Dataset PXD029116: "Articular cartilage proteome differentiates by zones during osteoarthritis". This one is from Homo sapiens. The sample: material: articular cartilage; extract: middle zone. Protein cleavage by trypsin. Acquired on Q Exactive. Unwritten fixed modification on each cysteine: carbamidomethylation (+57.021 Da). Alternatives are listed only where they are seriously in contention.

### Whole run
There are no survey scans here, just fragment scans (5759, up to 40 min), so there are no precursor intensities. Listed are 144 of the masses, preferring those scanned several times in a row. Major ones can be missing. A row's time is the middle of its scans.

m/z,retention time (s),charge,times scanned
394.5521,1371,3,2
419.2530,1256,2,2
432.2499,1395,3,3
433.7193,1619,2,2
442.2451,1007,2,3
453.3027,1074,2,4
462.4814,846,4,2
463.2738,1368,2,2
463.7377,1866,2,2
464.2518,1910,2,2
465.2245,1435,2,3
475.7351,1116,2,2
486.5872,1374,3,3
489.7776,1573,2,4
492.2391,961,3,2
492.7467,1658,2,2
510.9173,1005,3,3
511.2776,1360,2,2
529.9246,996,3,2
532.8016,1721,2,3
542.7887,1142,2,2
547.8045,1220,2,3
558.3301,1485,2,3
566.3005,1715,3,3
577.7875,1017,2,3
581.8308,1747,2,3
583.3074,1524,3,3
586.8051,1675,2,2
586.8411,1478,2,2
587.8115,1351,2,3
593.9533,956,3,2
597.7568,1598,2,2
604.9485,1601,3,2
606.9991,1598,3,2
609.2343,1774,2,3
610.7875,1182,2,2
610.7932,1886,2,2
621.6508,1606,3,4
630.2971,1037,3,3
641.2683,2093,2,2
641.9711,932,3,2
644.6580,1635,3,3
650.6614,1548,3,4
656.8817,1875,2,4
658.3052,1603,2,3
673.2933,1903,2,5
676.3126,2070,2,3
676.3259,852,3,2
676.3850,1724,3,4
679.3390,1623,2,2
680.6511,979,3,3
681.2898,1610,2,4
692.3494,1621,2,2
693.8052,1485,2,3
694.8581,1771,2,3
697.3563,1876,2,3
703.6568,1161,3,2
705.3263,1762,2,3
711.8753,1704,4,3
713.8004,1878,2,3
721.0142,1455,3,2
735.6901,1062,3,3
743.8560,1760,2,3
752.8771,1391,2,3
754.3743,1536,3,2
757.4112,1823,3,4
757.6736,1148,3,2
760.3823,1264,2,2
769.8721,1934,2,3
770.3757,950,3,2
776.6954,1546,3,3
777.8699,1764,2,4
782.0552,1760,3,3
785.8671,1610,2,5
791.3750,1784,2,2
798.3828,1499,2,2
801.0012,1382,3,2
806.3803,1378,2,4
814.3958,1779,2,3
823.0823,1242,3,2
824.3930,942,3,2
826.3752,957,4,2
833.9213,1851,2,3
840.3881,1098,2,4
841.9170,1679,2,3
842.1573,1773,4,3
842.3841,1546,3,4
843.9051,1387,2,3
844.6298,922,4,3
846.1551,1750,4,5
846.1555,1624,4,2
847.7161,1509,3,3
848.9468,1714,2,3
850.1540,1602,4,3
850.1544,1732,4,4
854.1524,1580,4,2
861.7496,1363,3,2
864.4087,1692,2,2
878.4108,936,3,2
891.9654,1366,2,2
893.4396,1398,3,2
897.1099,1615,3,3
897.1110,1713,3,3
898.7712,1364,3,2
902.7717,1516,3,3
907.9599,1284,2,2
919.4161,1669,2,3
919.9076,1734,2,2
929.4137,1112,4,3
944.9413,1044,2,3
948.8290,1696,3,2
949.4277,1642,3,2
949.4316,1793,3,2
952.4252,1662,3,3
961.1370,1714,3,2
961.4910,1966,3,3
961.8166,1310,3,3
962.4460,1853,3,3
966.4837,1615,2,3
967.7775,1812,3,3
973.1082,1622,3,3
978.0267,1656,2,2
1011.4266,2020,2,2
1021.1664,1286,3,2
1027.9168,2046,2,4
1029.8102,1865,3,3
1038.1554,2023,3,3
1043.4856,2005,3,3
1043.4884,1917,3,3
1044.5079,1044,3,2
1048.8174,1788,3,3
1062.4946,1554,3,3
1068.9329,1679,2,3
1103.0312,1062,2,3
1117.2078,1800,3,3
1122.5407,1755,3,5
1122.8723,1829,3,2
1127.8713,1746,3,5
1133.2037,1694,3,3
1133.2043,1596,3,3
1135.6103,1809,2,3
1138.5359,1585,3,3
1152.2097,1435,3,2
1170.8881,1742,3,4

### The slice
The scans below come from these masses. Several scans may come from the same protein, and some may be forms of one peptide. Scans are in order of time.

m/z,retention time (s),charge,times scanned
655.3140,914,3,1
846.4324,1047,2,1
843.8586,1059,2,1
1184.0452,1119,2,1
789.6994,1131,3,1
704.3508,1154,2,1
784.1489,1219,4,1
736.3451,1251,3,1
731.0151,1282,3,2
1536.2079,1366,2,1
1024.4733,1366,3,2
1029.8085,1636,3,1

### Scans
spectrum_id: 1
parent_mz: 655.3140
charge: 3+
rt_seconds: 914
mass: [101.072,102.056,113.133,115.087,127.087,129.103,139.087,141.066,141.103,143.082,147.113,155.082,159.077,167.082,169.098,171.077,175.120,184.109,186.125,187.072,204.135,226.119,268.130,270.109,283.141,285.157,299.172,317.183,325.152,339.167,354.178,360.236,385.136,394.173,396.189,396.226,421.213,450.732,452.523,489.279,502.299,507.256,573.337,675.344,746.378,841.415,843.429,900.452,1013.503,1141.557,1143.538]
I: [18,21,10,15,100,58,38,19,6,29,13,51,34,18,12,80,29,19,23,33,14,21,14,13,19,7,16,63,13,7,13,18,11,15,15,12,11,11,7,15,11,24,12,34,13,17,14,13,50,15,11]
Fragment ions: 175.120 is y1 +R; 360.236 is y3 +GK; 489.279 is y4 +E; 675.344 is y6 +GE; 746.378 is y7 +A; 843.429 is y8 +P; 900.452 is y9 +G; 450.732 is y9^2; 1013.503 is y10 +P[Oxidation]; 507.256 is y10^2; 1141.557 is y12 +GA; 187.072 is b2 +GE; 159.077 is a2; 226.119 is int(GPA); 268.130 is int(P[Oxidation]GP); 283.141 is int(GPAG); 339.167 is int(P[Oxidation]GPA); 396.189 is int(P[Oxidation]GPAG); 101.072 is immonium Q; 102.056 is immonium E
Peptide call: GEP[Oxidation]GPAGP[Oxidation]QGAP[Oxidation]GPAGEEGKR
P(correct): 0.35
Other contenders: GEP[Oxidation]GP[Oxidation]AGPQGAP[Oxidation]GPAGEEGKR (confidence 0.35)
Protein: Collagen alpha-1(II) chain (COL2A1, P02458), if the peptide is right

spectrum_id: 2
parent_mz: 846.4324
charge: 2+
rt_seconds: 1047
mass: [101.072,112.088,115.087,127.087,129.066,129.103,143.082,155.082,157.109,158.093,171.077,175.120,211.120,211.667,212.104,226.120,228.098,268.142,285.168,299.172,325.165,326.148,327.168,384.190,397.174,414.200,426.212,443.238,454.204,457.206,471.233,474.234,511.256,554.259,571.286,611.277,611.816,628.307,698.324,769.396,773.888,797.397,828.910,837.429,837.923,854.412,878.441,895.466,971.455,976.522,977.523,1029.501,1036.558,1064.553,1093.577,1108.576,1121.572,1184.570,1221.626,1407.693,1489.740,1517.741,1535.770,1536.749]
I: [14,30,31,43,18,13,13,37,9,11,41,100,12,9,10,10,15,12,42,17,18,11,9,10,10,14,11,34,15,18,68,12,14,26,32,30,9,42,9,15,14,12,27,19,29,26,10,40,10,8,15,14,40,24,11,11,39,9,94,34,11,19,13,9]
Fragment ions: 175.120 is y1 +R; 474.234 is y4 +P[Oxidation]GE; 571.286 is y5 +P; 628.307 is y6 +G; 895.466 is y9 +GPI; 1108.576 is y12 +GGV; 1221.626 is y13 +P[Oxidation]; 1407.693 is y15 +GE; 129.066 is b2 +GA; 285.168 is b3 +R; 471.233 is b5 +GE; 698.324 is b8 +P[Oxidation]GG; 797.397 is b9 +V; 854.412 is b10 +G; 1064.553 is b12 +PI; 1121.572 is b13 +G; 1517.741 is b17; 157.109 is y1-18; 158.093 is y1-17; 457.206 is y4-17; 554.259 is y5-17; 611.277 is y6-17; 878.441 is y9-17; 976.522 is y10-18; 773.888 is y16-17^2; 268.142 is b3-17; 325.165 is b4-17; 454.204 is b5-17; 101.072 is a2; 443.238 is a5; 769.396 is a9; 1036.558 is a12; 1093.577 is a13; 1489.740 is a17; 837.429 is p-18^2; 837.923 is p-17^2; 127.087 is int(GP-28); 143.082 is int(P[Oxidation]G-28); 155.082 is int(GP); 171.077 is int(P[Oxidation]G); 228.098 is int(P[Oxidation]GG); 327.168 is int(P[Oxidation]GGV); 384.190 is int(P[Oxidation]GGVG); 397.174 is int(PP[Oxidation]GE); 112.088 is immonium R-17
Peptide call: GARGEP[Oxidation]GGVGPIGPP[Oxidation]GER
P(correct): 0.75
Protein: Collagen alpha-1(II) chain (COL2A1, P02458), if the peptide is right

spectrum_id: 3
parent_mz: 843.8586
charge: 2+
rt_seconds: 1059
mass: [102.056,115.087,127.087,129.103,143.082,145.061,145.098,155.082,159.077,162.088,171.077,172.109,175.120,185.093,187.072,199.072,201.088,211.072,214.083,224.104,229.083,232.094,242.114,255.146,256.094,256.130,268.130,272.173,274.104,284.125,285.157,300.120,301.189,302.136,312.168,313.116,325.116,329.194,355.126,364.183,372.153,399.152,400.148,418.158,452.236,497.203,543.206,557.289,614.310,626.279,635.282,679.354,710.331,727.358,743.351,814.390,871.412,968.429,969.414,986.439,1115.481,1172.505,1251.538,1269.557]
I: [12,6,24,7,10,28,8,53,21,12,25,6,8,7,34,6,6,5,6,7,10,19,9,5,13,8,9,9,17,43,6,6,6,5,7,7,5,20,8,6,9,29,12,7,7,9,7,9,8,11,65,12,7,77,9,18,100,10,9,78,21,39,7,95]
Fragment ions: 175.120 is y1 +R; 272.173 is y2 +P; 329.194 is y3 +G; 557.289 is y5 +PM; 614.310 is y6 +G; 727.358 is y7 +P[Oxidation]; 814.390 is y8 +S; 871.412 is y9 +G; 986.439 is y10 +N[Deamidated]; 1115.481 is y11 +E; 1172.505 is y12 +G; 1269.557 is y13 +P; 635.282 is y13^2; 187.072 is b2 +GE; 274.104 is b3 +S; 418.158 is b5 +GS; 255.146 is y2-17; 312.168 is y3-17; 710.331 is y7-17; 968.429 is y10-18; 969.414 is y10-17; 1251.538 is y13-18; 626.279 is y13-18^2; 256.094 is b3-18; 313.116 is b4-18; 400.148 is b5-18; 497.203 is b6-18; 159.077 is a2; 127.087 is int(PG-28); 143.082 is int(P[Oxidation]G-28); 145.061 is int(SG); 155.082 is int(PG); 171.077 is int(P[Oxidation]G); 185.093 is int(SP); 201.088 is int(SP[Oxidation]); 214.083 is int(SGS-18); 224.104 is int(GSP-18); 232.094 is int(SGS); 242.114 is int(GSP); 268.130 is int(P[Oxidation]GP); 284.125 is int(PGE); 399.152 is int(PGEN[Deamidated]); 543.206 is int(PGEN[Deamidated]GS); 102.056 is immonium E
Peptide call: GESGSPGEN[Deamidated]GSP[Oxidation]GPMGPR
P(correct): 0.99
Protein: Collagen alpha-1(II) chain (COL2A1, P02458)

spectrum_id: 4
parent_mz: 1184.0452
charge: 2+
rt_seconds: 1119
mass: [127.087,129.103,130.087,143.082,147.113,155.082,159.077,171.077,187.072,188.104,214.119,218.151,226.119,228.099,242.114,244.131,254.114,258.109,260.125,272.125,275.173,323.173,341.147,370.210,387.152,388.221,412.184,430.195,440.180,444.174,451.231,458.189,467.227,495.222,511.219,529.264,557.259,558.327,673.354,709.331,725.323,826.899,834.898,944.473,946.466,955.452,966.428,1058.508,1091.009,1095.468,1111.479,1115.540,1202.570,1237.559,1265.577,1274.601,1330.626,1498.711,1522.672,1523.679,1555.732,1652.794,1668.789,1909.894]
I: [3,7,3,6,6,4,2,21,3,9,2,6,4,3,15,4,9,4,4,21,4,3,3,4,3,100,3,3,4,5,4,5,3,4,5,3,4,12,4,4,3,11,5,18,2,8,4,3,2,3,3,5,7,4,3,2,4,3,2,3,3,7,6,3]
Fragment ions: 147.113 is y1 +K; 218.151 is y2 +A; 275.173 is y3 +G; 388.221 is y4 +P[Oxidation]; 558.327 is y6 +GI; 673.354 is y7 +D; 944.473 is y10 +P[Oxidation]GT; 1058.508 is y11 +N; 1115.540 is y12 +G; 1202.570 is y13 +S; 1330.626 is y15 +GA; 1498.711 is y17 +PA; 1555.732 is y18 +G; 1668.789 is y19 +P[Oxidation]; 834.898 is y19^2; 1909.894 is y22 +PGS; 955.452 is y22^2; 1091.009 is y25^2 +P[Oxidation]GT; 187.072 is b2 +GE; 458.189 is b5 +P[Oxidation]GT; 966.428 is b11; 129.103 is y1-18; 130.087 is y1-17; 370.210 is y4-18; 440.180 is b5-18; 159.077 is a2; 272.125 is a3; 430.195 is a5; 127.087 is int(PG-28); 143.082 is int(P[Oxidation]G-28); 155.082 is int(PG); 171.077 is int(P[Oxidation]G); 226.119 is int(GPA); 228.099 is int(NP[Oxidation]); 242.114 is int(PGS); 258.109 is int(GSP[Oxidation]); 387.152 is int(P[Oxidation]GTD); 412.184 is int(PGSP[Oxidation]G); 444.174 is int(P[Oxidation]GTDG); 467.227 is int(P[Oxidation]GPAGA); 557.259 is int(P[Oxidation]GTDGI)
Peptide call: GEP[Oxidation]GTPGSP[Oxidation]GPAGASGNP[Oxidation]GTDGIP[Oxidation]GAK
P(correct): 0.35
Other contenders: GEP[Oxidation]GTP[Oxidation]GSPGPAGASGNP[Oxidation]GTDGIP[Oxidation]GAK (confidence 0.30)
Protein: Collagen alpha-1(II) chain (COL2A1, P02458), if the peptide is right

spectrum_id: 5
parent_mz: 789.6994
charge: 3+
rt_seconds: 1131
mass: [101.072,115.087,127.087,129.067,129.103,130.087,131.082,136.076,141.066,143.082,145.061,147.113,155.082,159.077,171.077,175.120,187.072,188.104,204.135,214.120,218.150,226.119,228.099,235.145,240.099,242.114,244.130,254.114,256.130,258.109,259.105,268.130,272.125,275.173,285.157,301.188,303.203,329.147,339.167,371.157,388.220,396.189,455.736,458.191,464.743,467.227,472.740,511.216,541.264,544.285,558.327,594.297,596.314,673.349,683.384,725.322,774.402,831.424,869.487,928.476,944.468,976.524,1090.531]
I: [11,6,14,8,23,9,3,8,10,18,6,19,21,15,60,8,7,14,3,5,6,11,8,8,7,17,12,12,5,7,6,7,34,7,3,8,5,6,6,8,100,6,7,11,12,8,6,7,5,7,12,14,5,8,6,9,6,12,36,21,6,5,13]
Fragment ions: 147.113 is y1 +K; 218.150 is y2 +A; 275.173 is y3 +G; 388.220 is y4 +P[Oxidation]; 558.327 is y6 +GI; 673.349 is y7 +D; 774.402 is y8 +T; 831.424 is y9 +G; 928.476 is y10 +P; 464.743 is y10^2; 187.072 is b2 +GE; 458.191 is b5 +P[Oxidation]GT; 129.103 is y1-18; 130.087 is y1-17; 455.736 is y10-18^2; 541.264 is y12-18^2; 159.077 is a2; 272.125 is a3; 226.119 is int(GPA); 240.099 is int(P[Oxidation]GS-18); 242.114 is int(P[Oxidation]GA); 256.130 is int(PGT); 258.109 is int(P[Oxidation]GS); 259.105 is int(SGN); 268.130 is int(P[Oxidation]GP); 329.147 is int(GTP[Oxidation]G); 339.167 is int(P[Oxidation]GPA); 371.157 is int(P[Oxidation]GSP[Oxidation]); 396.189 is int(P[Oxidation]GPAG); 467.227 is int(P[Oxidation]GPAGA)
Peptide call: GEP[Oxidation]GTP[Oxidation]GSP[Oxidation]GPAGASGNPGTDGIP[Oxidation]GAK
P(correct): 0.25
Other contenders: GEP[Oxidation]GTP[Oxidation]GSPGPAGASGNP[Oxidation]GTDGIP[Oxidation]GAK (confidence 0.05); GEP[Oxidation]GTPGSP[Oxidation]GPAGASGNP[Oxidation]GTDGIP[Oxidation]GAK (confidence 0.05)
Protein: Collagen alpha-1(II) chain (COL2A1, P02458), if the peptide is right

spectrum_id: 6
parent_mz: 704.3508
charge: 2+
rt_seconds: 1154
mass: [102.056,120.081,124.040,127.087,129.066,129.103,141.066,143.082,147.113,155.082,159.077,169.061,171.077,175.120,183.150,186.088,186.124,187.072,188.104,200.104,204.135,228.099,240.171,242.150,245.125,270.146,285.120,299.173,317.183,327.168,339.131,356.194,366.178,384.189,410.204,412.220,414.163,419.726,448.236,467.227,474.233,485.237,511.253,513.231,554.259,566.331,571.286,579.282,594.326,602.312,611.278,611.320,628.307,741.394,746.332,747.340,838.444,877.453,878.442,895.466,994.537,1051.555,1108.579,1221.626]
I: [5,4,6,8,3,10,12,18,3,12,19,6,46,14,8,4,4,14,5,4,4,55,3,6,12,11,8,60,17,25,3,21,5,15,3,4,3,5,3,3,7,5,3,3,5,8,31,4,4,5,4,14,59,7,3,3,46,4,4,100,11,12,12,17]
Fragment ions: 175.120 is y1 +R; 474.233 is y4 +P[Oxidation]GE; 571.286 is y5 +P; 628.307 is y6 +G; 741.394 is y7 +I; 838.444 is y8 +P; 419.726 is y8^2; 895.466 is y9 +G; 448.236 is y9^2; 994.537 is y10 +V; 1051.555 is y11 +G; 1108.579 is y12 +G; 1221.626 is y13 +P[Oxidation]; 611.320 is y13^2; 187.072 is b2 +GE; 414.163 is b5 +P[Oxidation]GG; 513.231 is b6 +V; 554.259 is y5-17; 611.278 is y6-17; 877.453 is y9-18; 878.442 is y9-17; 602.312 is y13-18^2; 169.061 is b2-18; 339.131 is b4-18; 159.077 is a2; 485.237 is a6; 127.087 is int(GP-28); 143.082 is int(P[Oxidation]G-28); 155.082 is int(GP); 171.077 is int(P[Oxidation]G); 228.099 is int(P[Oxidation]GG); 327.168 is int(P[Oxidation]GGV); 384.189 is int(P[Oxidation]GGVG); 102.056 is immonium E
Peptide call: GEP[Oxidation]GGVGPIGPP[Oxidation]GER
P(correct): 0.75
Protein: Collagen alpha-1(II) chain (COL2A1, P02458), if the peptide is right

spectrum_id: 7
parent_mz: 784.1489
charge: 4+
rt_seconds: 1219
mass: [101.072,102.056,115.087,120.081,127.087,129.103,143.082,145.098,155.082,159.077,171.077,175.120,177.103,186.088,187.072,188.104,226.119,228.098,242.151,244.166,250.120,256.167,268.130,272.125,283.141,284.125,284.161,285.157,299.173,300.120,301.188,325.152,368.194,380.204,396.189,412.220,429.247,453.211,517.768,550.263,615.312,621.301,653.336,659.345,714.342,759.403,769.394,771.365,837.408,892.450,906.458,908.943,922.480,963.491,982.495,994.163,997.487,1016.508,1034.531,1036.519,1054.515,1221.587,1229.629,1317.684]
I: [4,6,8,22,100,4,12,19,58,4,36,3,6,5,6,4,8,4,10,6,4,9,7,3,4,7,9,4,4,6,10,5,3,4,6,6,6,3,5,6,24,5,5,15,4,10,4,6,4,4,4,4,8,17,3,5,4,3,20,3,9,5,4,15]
Fragment ions: no assignments
Peptide call: no reliable match

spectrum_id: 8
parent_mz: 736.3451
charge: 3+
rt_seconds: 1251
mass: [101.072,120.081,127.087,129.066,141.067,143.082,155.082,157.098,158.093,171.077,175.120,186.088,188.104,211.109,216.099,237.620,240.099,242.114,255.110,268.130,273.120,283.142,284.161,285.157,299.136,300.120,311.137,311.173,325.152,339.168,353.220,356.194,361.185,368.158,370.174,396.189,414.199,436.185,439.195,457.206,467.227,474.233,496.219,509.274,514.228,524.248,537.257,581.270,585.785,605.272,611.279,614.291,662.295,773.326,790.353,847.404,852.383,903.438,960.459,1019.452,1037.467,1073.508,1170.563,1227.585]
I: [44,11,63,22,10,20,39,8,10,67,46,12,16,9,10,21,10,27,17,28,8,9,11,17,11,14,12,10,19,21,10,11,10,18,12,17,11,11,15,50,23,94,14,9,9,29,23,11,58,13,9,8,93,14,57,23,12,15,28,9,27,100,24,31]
Fragment ions: 175.120 is y1 +R; 361.185 is y3 +GE; 474.233 is y4 +P[Oxidation]; 237.620 is y4^2; 605.272 is y5 +M; 662.295 is y6 +G; 790.353 is y7 +Q; 903.438 is y8 +L; 960.459 is y9 +G; 1073.508 is y10 +P[Oxidation]; 537.257 is y10^2; 1170.563 is y11 +P; 585.785 is y11^2; 1227.585 is y12 +G; 614.291 is y12^2; 847.404 is y17^2; 129.066 is b2 +GA; 216.099 is b3 +S; 273.120 is b4 +G; 457.206 is b6 +P[Oxidation]A; 514.228 is b7 +G; 611.279 is b8 +P; 852.383 is b11 +P[Oxidation]GA; 1037.467 is b13 +QG; 158.093 is y1-17; 773.326 is y7-17; 255.110 is b4-18; 368.158 is b5-18; 439.195 is b6-18; 496.219 is b7-18; 1019.452 is b13-18; 101.072 is a2; 188.104 is a3; 127.087 is int(GP-28); 143.082 is int(GP[Oxidation]-28); 155.082 is int(GP); 171.077 is int(GP[Oxidation]); 186.088 is int(QG); 211.109 is int(PP[Oxidation]); 242.114 is int(GP[Oxidation]A); 268.130 is int(GPP[Oxidation]); 283.142 is int(QGP); 284.161 is int(P[Oxidation]GL); 299.136 is int(GP[Oxidation]AG); 300.120 is int(P[Oxidation]GE); 325.152 is int(GPP[Oxidation]G); 339.168 is int(P[Oxidation]AGP); 356.194 is int(GLQG); 370.174 is int(P[Oxidation]GAQ); 396.189 is int(QGPP[Oxidation]); 467.227 is int(PP[Oxidation]GAQ); 509.274 is int(PP[Oxidation]GLQ); 524.248 is int(PP[Oxidation]GAQG)
Peptide call: GASGP[Oxidation]AGPP[Oxidation]GAQGPP[Oxidation]GLQGMP[Oxidation]GER
P(correct): 0.70
Protein: Collagen alpha-1(II) chain (COL2A1, P02458), if the peptide is right

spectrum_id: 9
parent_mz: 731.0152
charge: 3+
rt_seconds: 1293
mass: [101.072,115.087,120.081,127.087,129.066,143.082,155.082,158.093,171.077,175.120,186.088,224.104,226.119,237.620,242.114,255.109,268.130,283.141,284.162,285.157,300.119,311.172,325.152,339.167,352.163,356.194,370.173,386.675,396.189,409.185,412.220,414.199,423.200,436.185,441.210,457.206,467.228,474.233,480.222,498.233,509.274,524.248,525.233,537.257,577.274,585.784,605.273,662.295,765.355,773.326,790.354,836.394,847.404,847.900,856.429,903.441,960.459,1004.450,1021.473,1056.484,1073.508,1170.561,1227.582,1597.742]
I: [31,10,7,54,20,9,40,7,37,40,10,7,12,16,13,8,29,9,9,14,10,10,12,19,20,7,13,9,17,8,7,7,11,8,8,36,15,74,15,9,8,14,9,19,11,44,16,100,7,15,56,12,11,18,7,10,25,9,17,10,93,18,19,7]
Fragment ions: 175.120 is y1 +R; 474.233 is y4 +P[Oxidation]GE; 237.620 is y4^2; 605.273 is y5 +M; 662.295 is y6 +G; 790.354 is y7 +Q; 903.441 is y8 +L; 960.459 is y9 +G; 1073.508 is y10 +P[Oxidation]; 537.257 is y10^2; 1170.561 is y11 +P; 585.784 is y11^2; 1227.582 is y12 +G; 847.404 is y17^2; 129.066 is b2 +GA; 370.173 is b5 +SGP; 441.210 is b6 +A; 498.233 is b7 +G; 765.355 is b10 +PP[Oxidation]G; 836.394 is b11 +A; 1021.473 is b13 +QG; 158.093 is y1-17; 457.206 is y4-17; 773.326 is y7-17; 386.675 is y7-18^2; 1056.484 is y10-17; 255.109 is b4-18; 352.163 is b5-18; 423.200 is b6-18; 480.222 is b7-18; 577.274 is b8-18; 1004.450 is b13-17; 101.072 is a2; 127.087 is int(GP-28); 143.082 is int(P[Oxidation]G-28); 155.082 is int(GP); 171.077 is int(P[Oxidation]G); 186.088 is int(QG); 224.104 is int(SGP-18); 226.119 is int(GPA); 242.114 is int(SGP); 268.130 is int(GPP[Oxidation]); 283.141 is int(QGP); 284.162 is int(P[Oxidation]GL); 300.119 is int(P[Oxidation]GE); 325.152 is int(GPP[Oxidation]G); 339.167 is int(AGPP[Oxidation]); 356.194 is int(GLQG); 396.189 is int(QGPP[Oxidation]); 412.220 is int(P[Oxidation]GLQ); 467.228 is int(PP[Oxidation]GAQ); 509.274 is int(PP[Oxidation]GLQ); 524.248 is int(PP[Oxidation]GAQG); 847.900 is y17^2 isotope
Peptide call: GASGPAGPP[Oxidation]GAQGPP[Oxidation]GLQGMP[Oxidation]GER
P(correct): 0.70
Protein: Collagen alpha-1(II) chain (COL2A1, P02458), if the peptide is right

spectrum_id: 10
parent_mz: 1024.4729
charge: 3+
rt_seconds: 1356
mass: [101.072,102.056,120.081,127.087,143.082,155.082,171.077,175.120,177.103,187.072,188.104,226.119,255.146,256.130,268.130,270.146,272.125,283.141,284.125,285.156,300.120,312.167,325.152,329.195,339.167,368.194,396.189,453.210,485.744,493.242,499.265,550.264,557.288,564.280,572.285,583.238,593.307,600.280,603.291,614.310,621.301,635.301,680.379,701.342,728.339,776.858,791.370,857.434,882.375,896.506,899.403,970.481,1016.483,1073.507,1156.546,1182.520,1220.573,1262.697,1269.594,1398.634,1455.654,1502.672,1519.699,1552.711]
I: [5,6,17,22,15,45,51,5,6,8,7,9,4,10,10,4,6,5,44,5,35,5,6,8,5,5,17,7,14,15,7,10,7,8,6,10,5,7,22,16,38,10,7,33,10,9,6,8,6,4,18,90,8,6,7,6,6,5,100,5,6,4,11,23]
Fragment ions: 175.120 is y1 +R; 329.195 is y3 +GP; 557.288 is y5 +PM; 614.310 is y6 +G; 701.342 is y7 +S; 857.434 is y9 +GV; 970.481 is y10 +P[Oxidation]; 485.744 is y10^2; 1156.546 is y12 +GE; 1269.594 is y13 +P[Oxidation]; 635.301 is y13^2; 1398.634 is y14 +E; 1455.654 is y15 +G; 728.339 is y15^2; 1552.711 is y16 +P; 776.858 is y16^2; 155.082 is b2 +GP; 268.130 is b3 +P[Oxidation]; 325.152 is b4 +G; 493.242 is b6 +PA; 550.264 is b7 +G; 621.301 is b8 +A; 791.370 is b10 +P[Oxidation]G; 1016.483 is b12 +PQ; 1073.507 is b13 +G; 1220.573 is b14 +F; 1519.699 is b17 +QGN; 255.146 is y2-17; 312.167 is y3-17; 603.291 is b8-18; 1502.672 is b17-17; 127.087 is a2; 593.307 is a8; 143.082 is int(P[Oxidation]G-28); 171.077 is int(P[Oxidation]G); 187.072 is int(GE); 226.119 is int(PQ); 270.146 is int(P[Oxidation]GV); 283.141 is int(GPQ); 284.125 is int(PGE); 300.120 is int(GEP[Oxidation]); 339.167 is int(P[Oxidation]GPA); 396.189 is int(P[Oxidation]GPQ); 453.210 is int(P[Oxidation]GPQG); 583.238 is int(PGEP[Oxidation]GE); 600.280 is int(P[Oxidation]GPQGF); 101.072 is immonium Q; 102.056 is immonium E; 120.081 is immonium F
Peptide call: GPP[Oxidation]GPAGAP[Oxidation]GPQGFQGNPGEP[Oxidation]GEP[Oxidation]GVSGPMGPR
P(correct): 0.70
Protein: Collagen alpha-1(II) chain (COL2A1, P02458), if the peptide is right

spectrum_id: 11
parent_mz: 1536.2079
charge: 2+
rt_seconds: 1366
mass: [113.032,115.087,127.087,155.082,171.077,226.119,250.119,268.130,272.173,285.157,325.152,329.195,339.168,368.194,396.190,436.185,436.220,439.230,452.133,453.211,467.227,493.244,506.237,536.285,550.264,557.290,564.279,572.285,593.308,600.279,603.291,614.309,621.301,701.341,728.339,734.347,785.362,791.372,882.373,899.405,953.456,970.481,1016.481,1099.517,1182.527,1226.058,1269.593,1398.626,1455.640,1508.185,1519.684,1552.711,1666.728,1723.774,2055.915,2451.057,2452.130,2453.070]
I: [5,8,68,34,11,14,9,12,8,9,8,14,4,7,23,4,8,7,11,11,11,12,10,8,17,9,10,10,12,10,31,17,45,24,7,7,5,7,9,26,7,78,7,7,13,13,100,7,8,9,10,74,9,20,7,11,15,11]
Fragment ions: 272.173 is y2 +PR; 329.195 is y3 +G; 557.290 is y5 +PM; 614.309 is y6 +G; 701.341 is y7 +S; 970.481 is y10 +P[Oxidation]GV; 1099.517 is y11 +E; 1269.593 is y13 +P[Oxidation]G; 1398.626 is y14 +E; 1552.711 is y16 +PG; 1723.774 is y18 +GN; 2055.915 is y21 +GFQ; 1226.058 is y25^2; 155.082 is b2 +GP; 268.130 is b3 +P[Oxidation]; 325.152 is b4 +G; 493.244 is b6 +PA; 550.264 is b7 +G; 621.301 is b8 +A; 734.347 is b9 +P[Oxidation]; 791.372 is b10 +G; 1016.481 is b12 +PQ; 1519.684 is b17; 953.456 is y10-17; 250.119 is b3-18; 603.291 is b8-18; 127.087 is a2; 593.308 is a8; 171.077 is int(P[Oxidation]G); 226.119 is int(PQ); 339.168 is int(P[Oxidation]GPA); 396.190 is int(P[Oxidation]GPQ); 436.220 is int(PP[Oxidation]GPA); 453.211 is int(P[Oxidation]GPQG); 467.227 is int(P[Oxidation]GPAGA); 600.279 is int(P[Oxidation]GPQGF)
Peptide call: GPP[Oxidation]GPAGAP[Oxidation]GPQGFQGNPGEP[Oxidation]GEP[Oxidation]GVSGPMGPR
P(correct): 0.70
Protein: Collagen alpha-1(II) chain (COL2A1, P02458), if the peptide is right

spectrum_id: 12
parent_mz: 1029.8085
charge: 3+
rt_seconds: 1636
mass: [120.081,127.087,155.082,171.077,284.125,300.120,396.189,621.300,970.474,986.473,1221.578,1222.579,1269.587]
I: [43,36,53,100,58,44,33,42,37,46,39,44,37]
Fragment ions: 986.473 is y10; 1269.587 is y13 +PGE; 155.082 is b2 +GP; 621.300 is b8; 127.087 is a2; 171.077 is int(GP[Oxidation]); 284.125 is int(GEP); 300.120 is int(P[Oxidation]GE); 396.189 is int(P[Oxidation]GPQ); 120.081 is immonium F
Peptide call: GPPGP[Oxidation]AGAP[Oxidation]GPQGFQGNP[Oxidation]GEPGEP[Oxidation]GVSGPM[Oxidation]GPR
P(correct): 0.10
Other contenders: GPP[Oxidation]GPAGAP[Oxidation]GP[Oxidation]QGFQGNPGEPGEP[Oxidation]GVSGPM[Oxidation]GPR (confidence 0.10); GPPGP[Oxidation]AGAP[Oxidation]GP[Oxidation]QGFQGNPGEP[Oxidation]GEP[Oxidation]GVSGPMGPR (confidence 0.10)
Protein: Collagen alpha-1(II) chain (COL2A1, P02458), if the peptide is right

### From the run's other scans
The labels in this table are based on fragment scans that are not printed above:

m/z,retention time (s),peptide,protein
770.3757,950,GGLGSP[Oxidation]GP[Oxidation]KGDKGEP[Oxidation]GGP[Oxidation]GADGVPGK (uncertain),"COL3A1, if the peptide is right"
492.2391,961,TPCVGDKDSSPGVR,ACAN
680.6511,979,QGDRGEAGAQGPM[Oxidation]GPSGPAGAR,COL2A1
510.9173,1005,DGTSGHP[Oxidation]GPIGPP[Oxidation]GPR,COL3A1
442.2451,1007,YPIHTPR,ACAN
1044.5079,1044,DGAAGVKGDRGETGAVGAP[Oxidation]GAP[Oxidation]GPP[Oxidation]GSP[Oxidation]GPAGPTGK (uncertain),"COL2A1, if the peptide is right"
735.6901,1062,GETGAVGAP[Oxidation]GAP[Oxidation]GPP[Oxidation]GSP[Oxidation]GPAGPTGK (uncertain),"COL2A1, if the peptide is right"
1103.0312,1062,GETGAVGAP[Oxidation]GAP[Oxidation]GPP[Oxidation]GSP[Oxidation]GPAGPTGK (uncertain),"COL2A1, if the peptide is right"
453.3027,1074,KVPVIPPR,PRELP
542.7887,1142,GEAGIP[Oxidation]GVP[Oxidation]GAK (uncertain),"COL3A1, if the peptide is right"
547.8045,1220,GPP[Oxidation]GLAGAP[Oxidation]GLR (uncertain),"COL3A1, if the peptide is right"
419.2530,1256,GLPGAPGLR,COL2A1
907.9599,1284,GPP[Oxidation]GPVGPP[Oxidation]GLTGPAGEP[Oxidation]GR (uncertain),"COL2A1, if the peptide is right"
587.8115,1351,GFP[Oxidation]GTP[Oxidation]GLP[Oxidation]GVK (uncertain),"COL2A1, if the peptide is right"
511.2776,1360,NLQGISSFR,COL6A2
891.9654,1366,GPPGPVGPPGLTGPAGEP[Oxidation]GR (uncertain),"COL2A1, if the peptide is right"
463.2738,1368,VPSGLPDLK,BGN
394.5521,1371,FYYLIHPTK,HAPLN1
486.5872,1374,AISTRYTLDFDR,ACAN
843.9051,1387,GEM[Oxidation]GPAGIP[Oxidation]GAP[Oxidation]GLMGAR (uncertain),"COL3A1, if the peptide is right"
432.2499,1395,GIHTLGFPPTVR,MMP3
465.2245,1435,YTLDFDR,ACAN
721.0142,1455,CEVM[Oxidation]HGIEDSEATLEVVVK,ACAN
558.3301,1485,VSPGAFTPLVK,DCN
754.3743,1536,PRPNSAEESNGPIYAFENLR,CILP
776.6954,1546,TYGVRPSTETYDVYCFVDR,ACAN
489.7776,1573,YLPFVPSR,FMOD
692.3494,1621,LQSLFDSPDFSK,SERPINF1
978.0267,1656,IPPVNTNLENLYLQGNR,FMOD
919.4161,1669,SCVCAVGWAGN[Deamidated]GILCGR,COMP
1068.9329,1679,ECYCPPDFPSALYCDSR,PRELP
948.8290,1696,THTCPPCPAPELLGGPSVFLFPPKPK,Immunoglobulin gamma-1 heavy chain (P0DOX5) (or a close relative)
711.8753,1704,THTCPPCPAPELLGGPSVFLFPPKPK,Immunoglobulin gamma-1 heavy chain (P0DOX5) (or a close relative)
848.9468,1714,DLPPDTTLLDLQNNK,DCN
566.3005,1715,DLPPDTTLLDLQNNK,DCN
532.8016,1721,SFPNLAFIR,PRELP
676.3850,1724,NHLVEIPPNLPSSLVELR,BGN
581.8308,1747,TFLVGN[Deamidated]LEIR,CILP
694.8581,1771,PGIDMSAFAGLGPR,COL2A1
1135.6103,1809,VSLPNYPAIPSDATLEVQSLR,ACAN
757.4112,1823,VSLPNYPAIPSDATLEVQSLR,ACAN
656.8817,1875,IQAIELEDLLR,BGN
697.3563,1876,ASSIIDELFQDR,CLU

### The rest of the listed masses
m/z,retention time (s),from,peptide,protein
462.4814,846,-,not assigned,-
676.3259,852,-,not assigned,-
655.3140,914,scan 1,GEP[Oxidation]GPAGP[Oxidation]QGAP[Oxidation]GPAGEEGKR (only a guess),"COL2A1, if the peptide is right"
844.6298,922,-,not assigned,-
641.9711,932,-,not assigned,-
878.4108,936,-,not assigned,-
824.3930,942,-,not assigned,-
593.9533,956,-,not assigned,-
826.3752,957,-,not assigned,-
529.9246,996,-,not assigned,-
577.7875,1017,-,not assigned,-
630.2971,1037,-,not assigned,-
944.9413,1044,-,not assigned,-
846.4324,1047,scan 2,GARGEP[Oxidation]GGVGPIGPP[Oxidation]GER (uncertain),"COL2A1, if the peptide is right"
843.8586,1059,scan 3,GESGSPGEN[Deamidated]GSP[Oxidation]GPMGPR,COL2A1
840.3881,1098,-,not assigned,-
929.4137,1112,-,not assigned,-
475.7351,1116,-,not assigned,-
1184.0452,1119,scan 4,GEP[Oxidation]GTPGSP[Oxidation]GPAGASGNP[Oxidation]GTDGIP[Oxidation]GAK (only a guess),"COL2A1, if the peptide is right"
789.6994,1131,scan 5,GEP[Oxidation]GTP[Oxidation]GSP[Oxidation]GPAGASGNPGTDGIP[Oxidation]GAK (only a guess),"COL2A1, if the peptide is right"
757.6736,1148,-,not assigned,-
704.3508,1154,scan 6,GEP[Oxidation]GGVGPIGPP[Oxidation]GER (uncertain),"COL2A1, if the peptide is right"
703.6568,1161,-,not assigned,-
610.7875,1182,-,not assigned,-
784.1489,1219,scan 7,not assigned,-
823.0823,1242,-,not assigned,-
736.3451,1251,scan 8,GASGP[Oxidation]AGPP[Oxidation]GAQGPP[Oxidation]GLQGMP[Oxidation]GER (uncertain),"COL2A1, if the peptide is right"
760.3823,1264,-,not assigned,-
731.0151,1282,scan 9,GASGPAGPP[Oxidation]GAQGPP[Oxidation]GLQGMP[Oxidation]GER (uncertain),"COL2A1, if the peptide is right"
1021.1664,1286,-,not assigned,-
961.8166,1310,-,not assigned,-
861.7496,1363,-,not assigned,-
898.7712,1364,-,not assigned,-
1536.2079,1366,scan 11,GPP[Oxidation]GPAGAP[Oxidation]GPQGFQGNPGEP[Oxidation]GEP[Oxidation]GVSGPMGPR (uncertain),"COL2A1, if the peptide is right"
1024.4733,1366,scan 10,GPP[Oxidation]GPAGAP[Oxidation]GPQGFQGNPGEP[Oxidation]GEP[Oxidation]GVSGPMGPR (uncertain),"COL2A1, if the peptide is right"
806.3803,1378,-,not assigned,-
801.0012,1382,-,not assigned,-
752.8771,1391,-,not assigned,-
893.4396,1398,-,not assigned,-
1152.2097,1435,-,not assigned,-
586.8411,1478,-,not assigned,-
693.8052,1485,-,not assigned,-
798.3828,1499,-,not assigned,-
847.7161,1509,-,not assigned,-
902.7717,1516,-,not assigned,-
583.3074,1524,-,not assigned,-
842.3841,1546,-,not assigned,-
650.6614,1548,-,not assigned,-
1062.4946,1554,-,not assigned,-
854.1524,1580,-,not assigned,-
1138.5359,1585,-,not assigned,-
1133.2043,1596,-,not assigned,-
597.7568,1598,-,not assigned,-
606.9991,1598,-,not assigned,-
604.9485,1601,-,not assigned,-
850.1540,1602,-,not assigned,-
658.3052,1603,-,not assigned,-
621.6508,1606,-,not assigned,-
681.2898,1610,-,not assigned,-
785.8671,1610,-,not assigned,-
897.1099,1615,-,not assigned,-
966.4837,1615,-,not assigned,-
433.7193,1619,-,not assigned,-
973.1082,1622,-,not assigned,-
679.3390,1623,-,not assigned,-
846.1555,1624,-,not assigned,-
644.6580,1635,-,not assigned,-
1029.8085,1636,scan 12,GPPGP[Oxidation]AGAP[Oxidation]GPQGFQGNP[Oxidation]GEPGEP[Oxidation]GVSGPM[Oxidation]GPR (only a guess),"COL2A1, if the peptide is right"
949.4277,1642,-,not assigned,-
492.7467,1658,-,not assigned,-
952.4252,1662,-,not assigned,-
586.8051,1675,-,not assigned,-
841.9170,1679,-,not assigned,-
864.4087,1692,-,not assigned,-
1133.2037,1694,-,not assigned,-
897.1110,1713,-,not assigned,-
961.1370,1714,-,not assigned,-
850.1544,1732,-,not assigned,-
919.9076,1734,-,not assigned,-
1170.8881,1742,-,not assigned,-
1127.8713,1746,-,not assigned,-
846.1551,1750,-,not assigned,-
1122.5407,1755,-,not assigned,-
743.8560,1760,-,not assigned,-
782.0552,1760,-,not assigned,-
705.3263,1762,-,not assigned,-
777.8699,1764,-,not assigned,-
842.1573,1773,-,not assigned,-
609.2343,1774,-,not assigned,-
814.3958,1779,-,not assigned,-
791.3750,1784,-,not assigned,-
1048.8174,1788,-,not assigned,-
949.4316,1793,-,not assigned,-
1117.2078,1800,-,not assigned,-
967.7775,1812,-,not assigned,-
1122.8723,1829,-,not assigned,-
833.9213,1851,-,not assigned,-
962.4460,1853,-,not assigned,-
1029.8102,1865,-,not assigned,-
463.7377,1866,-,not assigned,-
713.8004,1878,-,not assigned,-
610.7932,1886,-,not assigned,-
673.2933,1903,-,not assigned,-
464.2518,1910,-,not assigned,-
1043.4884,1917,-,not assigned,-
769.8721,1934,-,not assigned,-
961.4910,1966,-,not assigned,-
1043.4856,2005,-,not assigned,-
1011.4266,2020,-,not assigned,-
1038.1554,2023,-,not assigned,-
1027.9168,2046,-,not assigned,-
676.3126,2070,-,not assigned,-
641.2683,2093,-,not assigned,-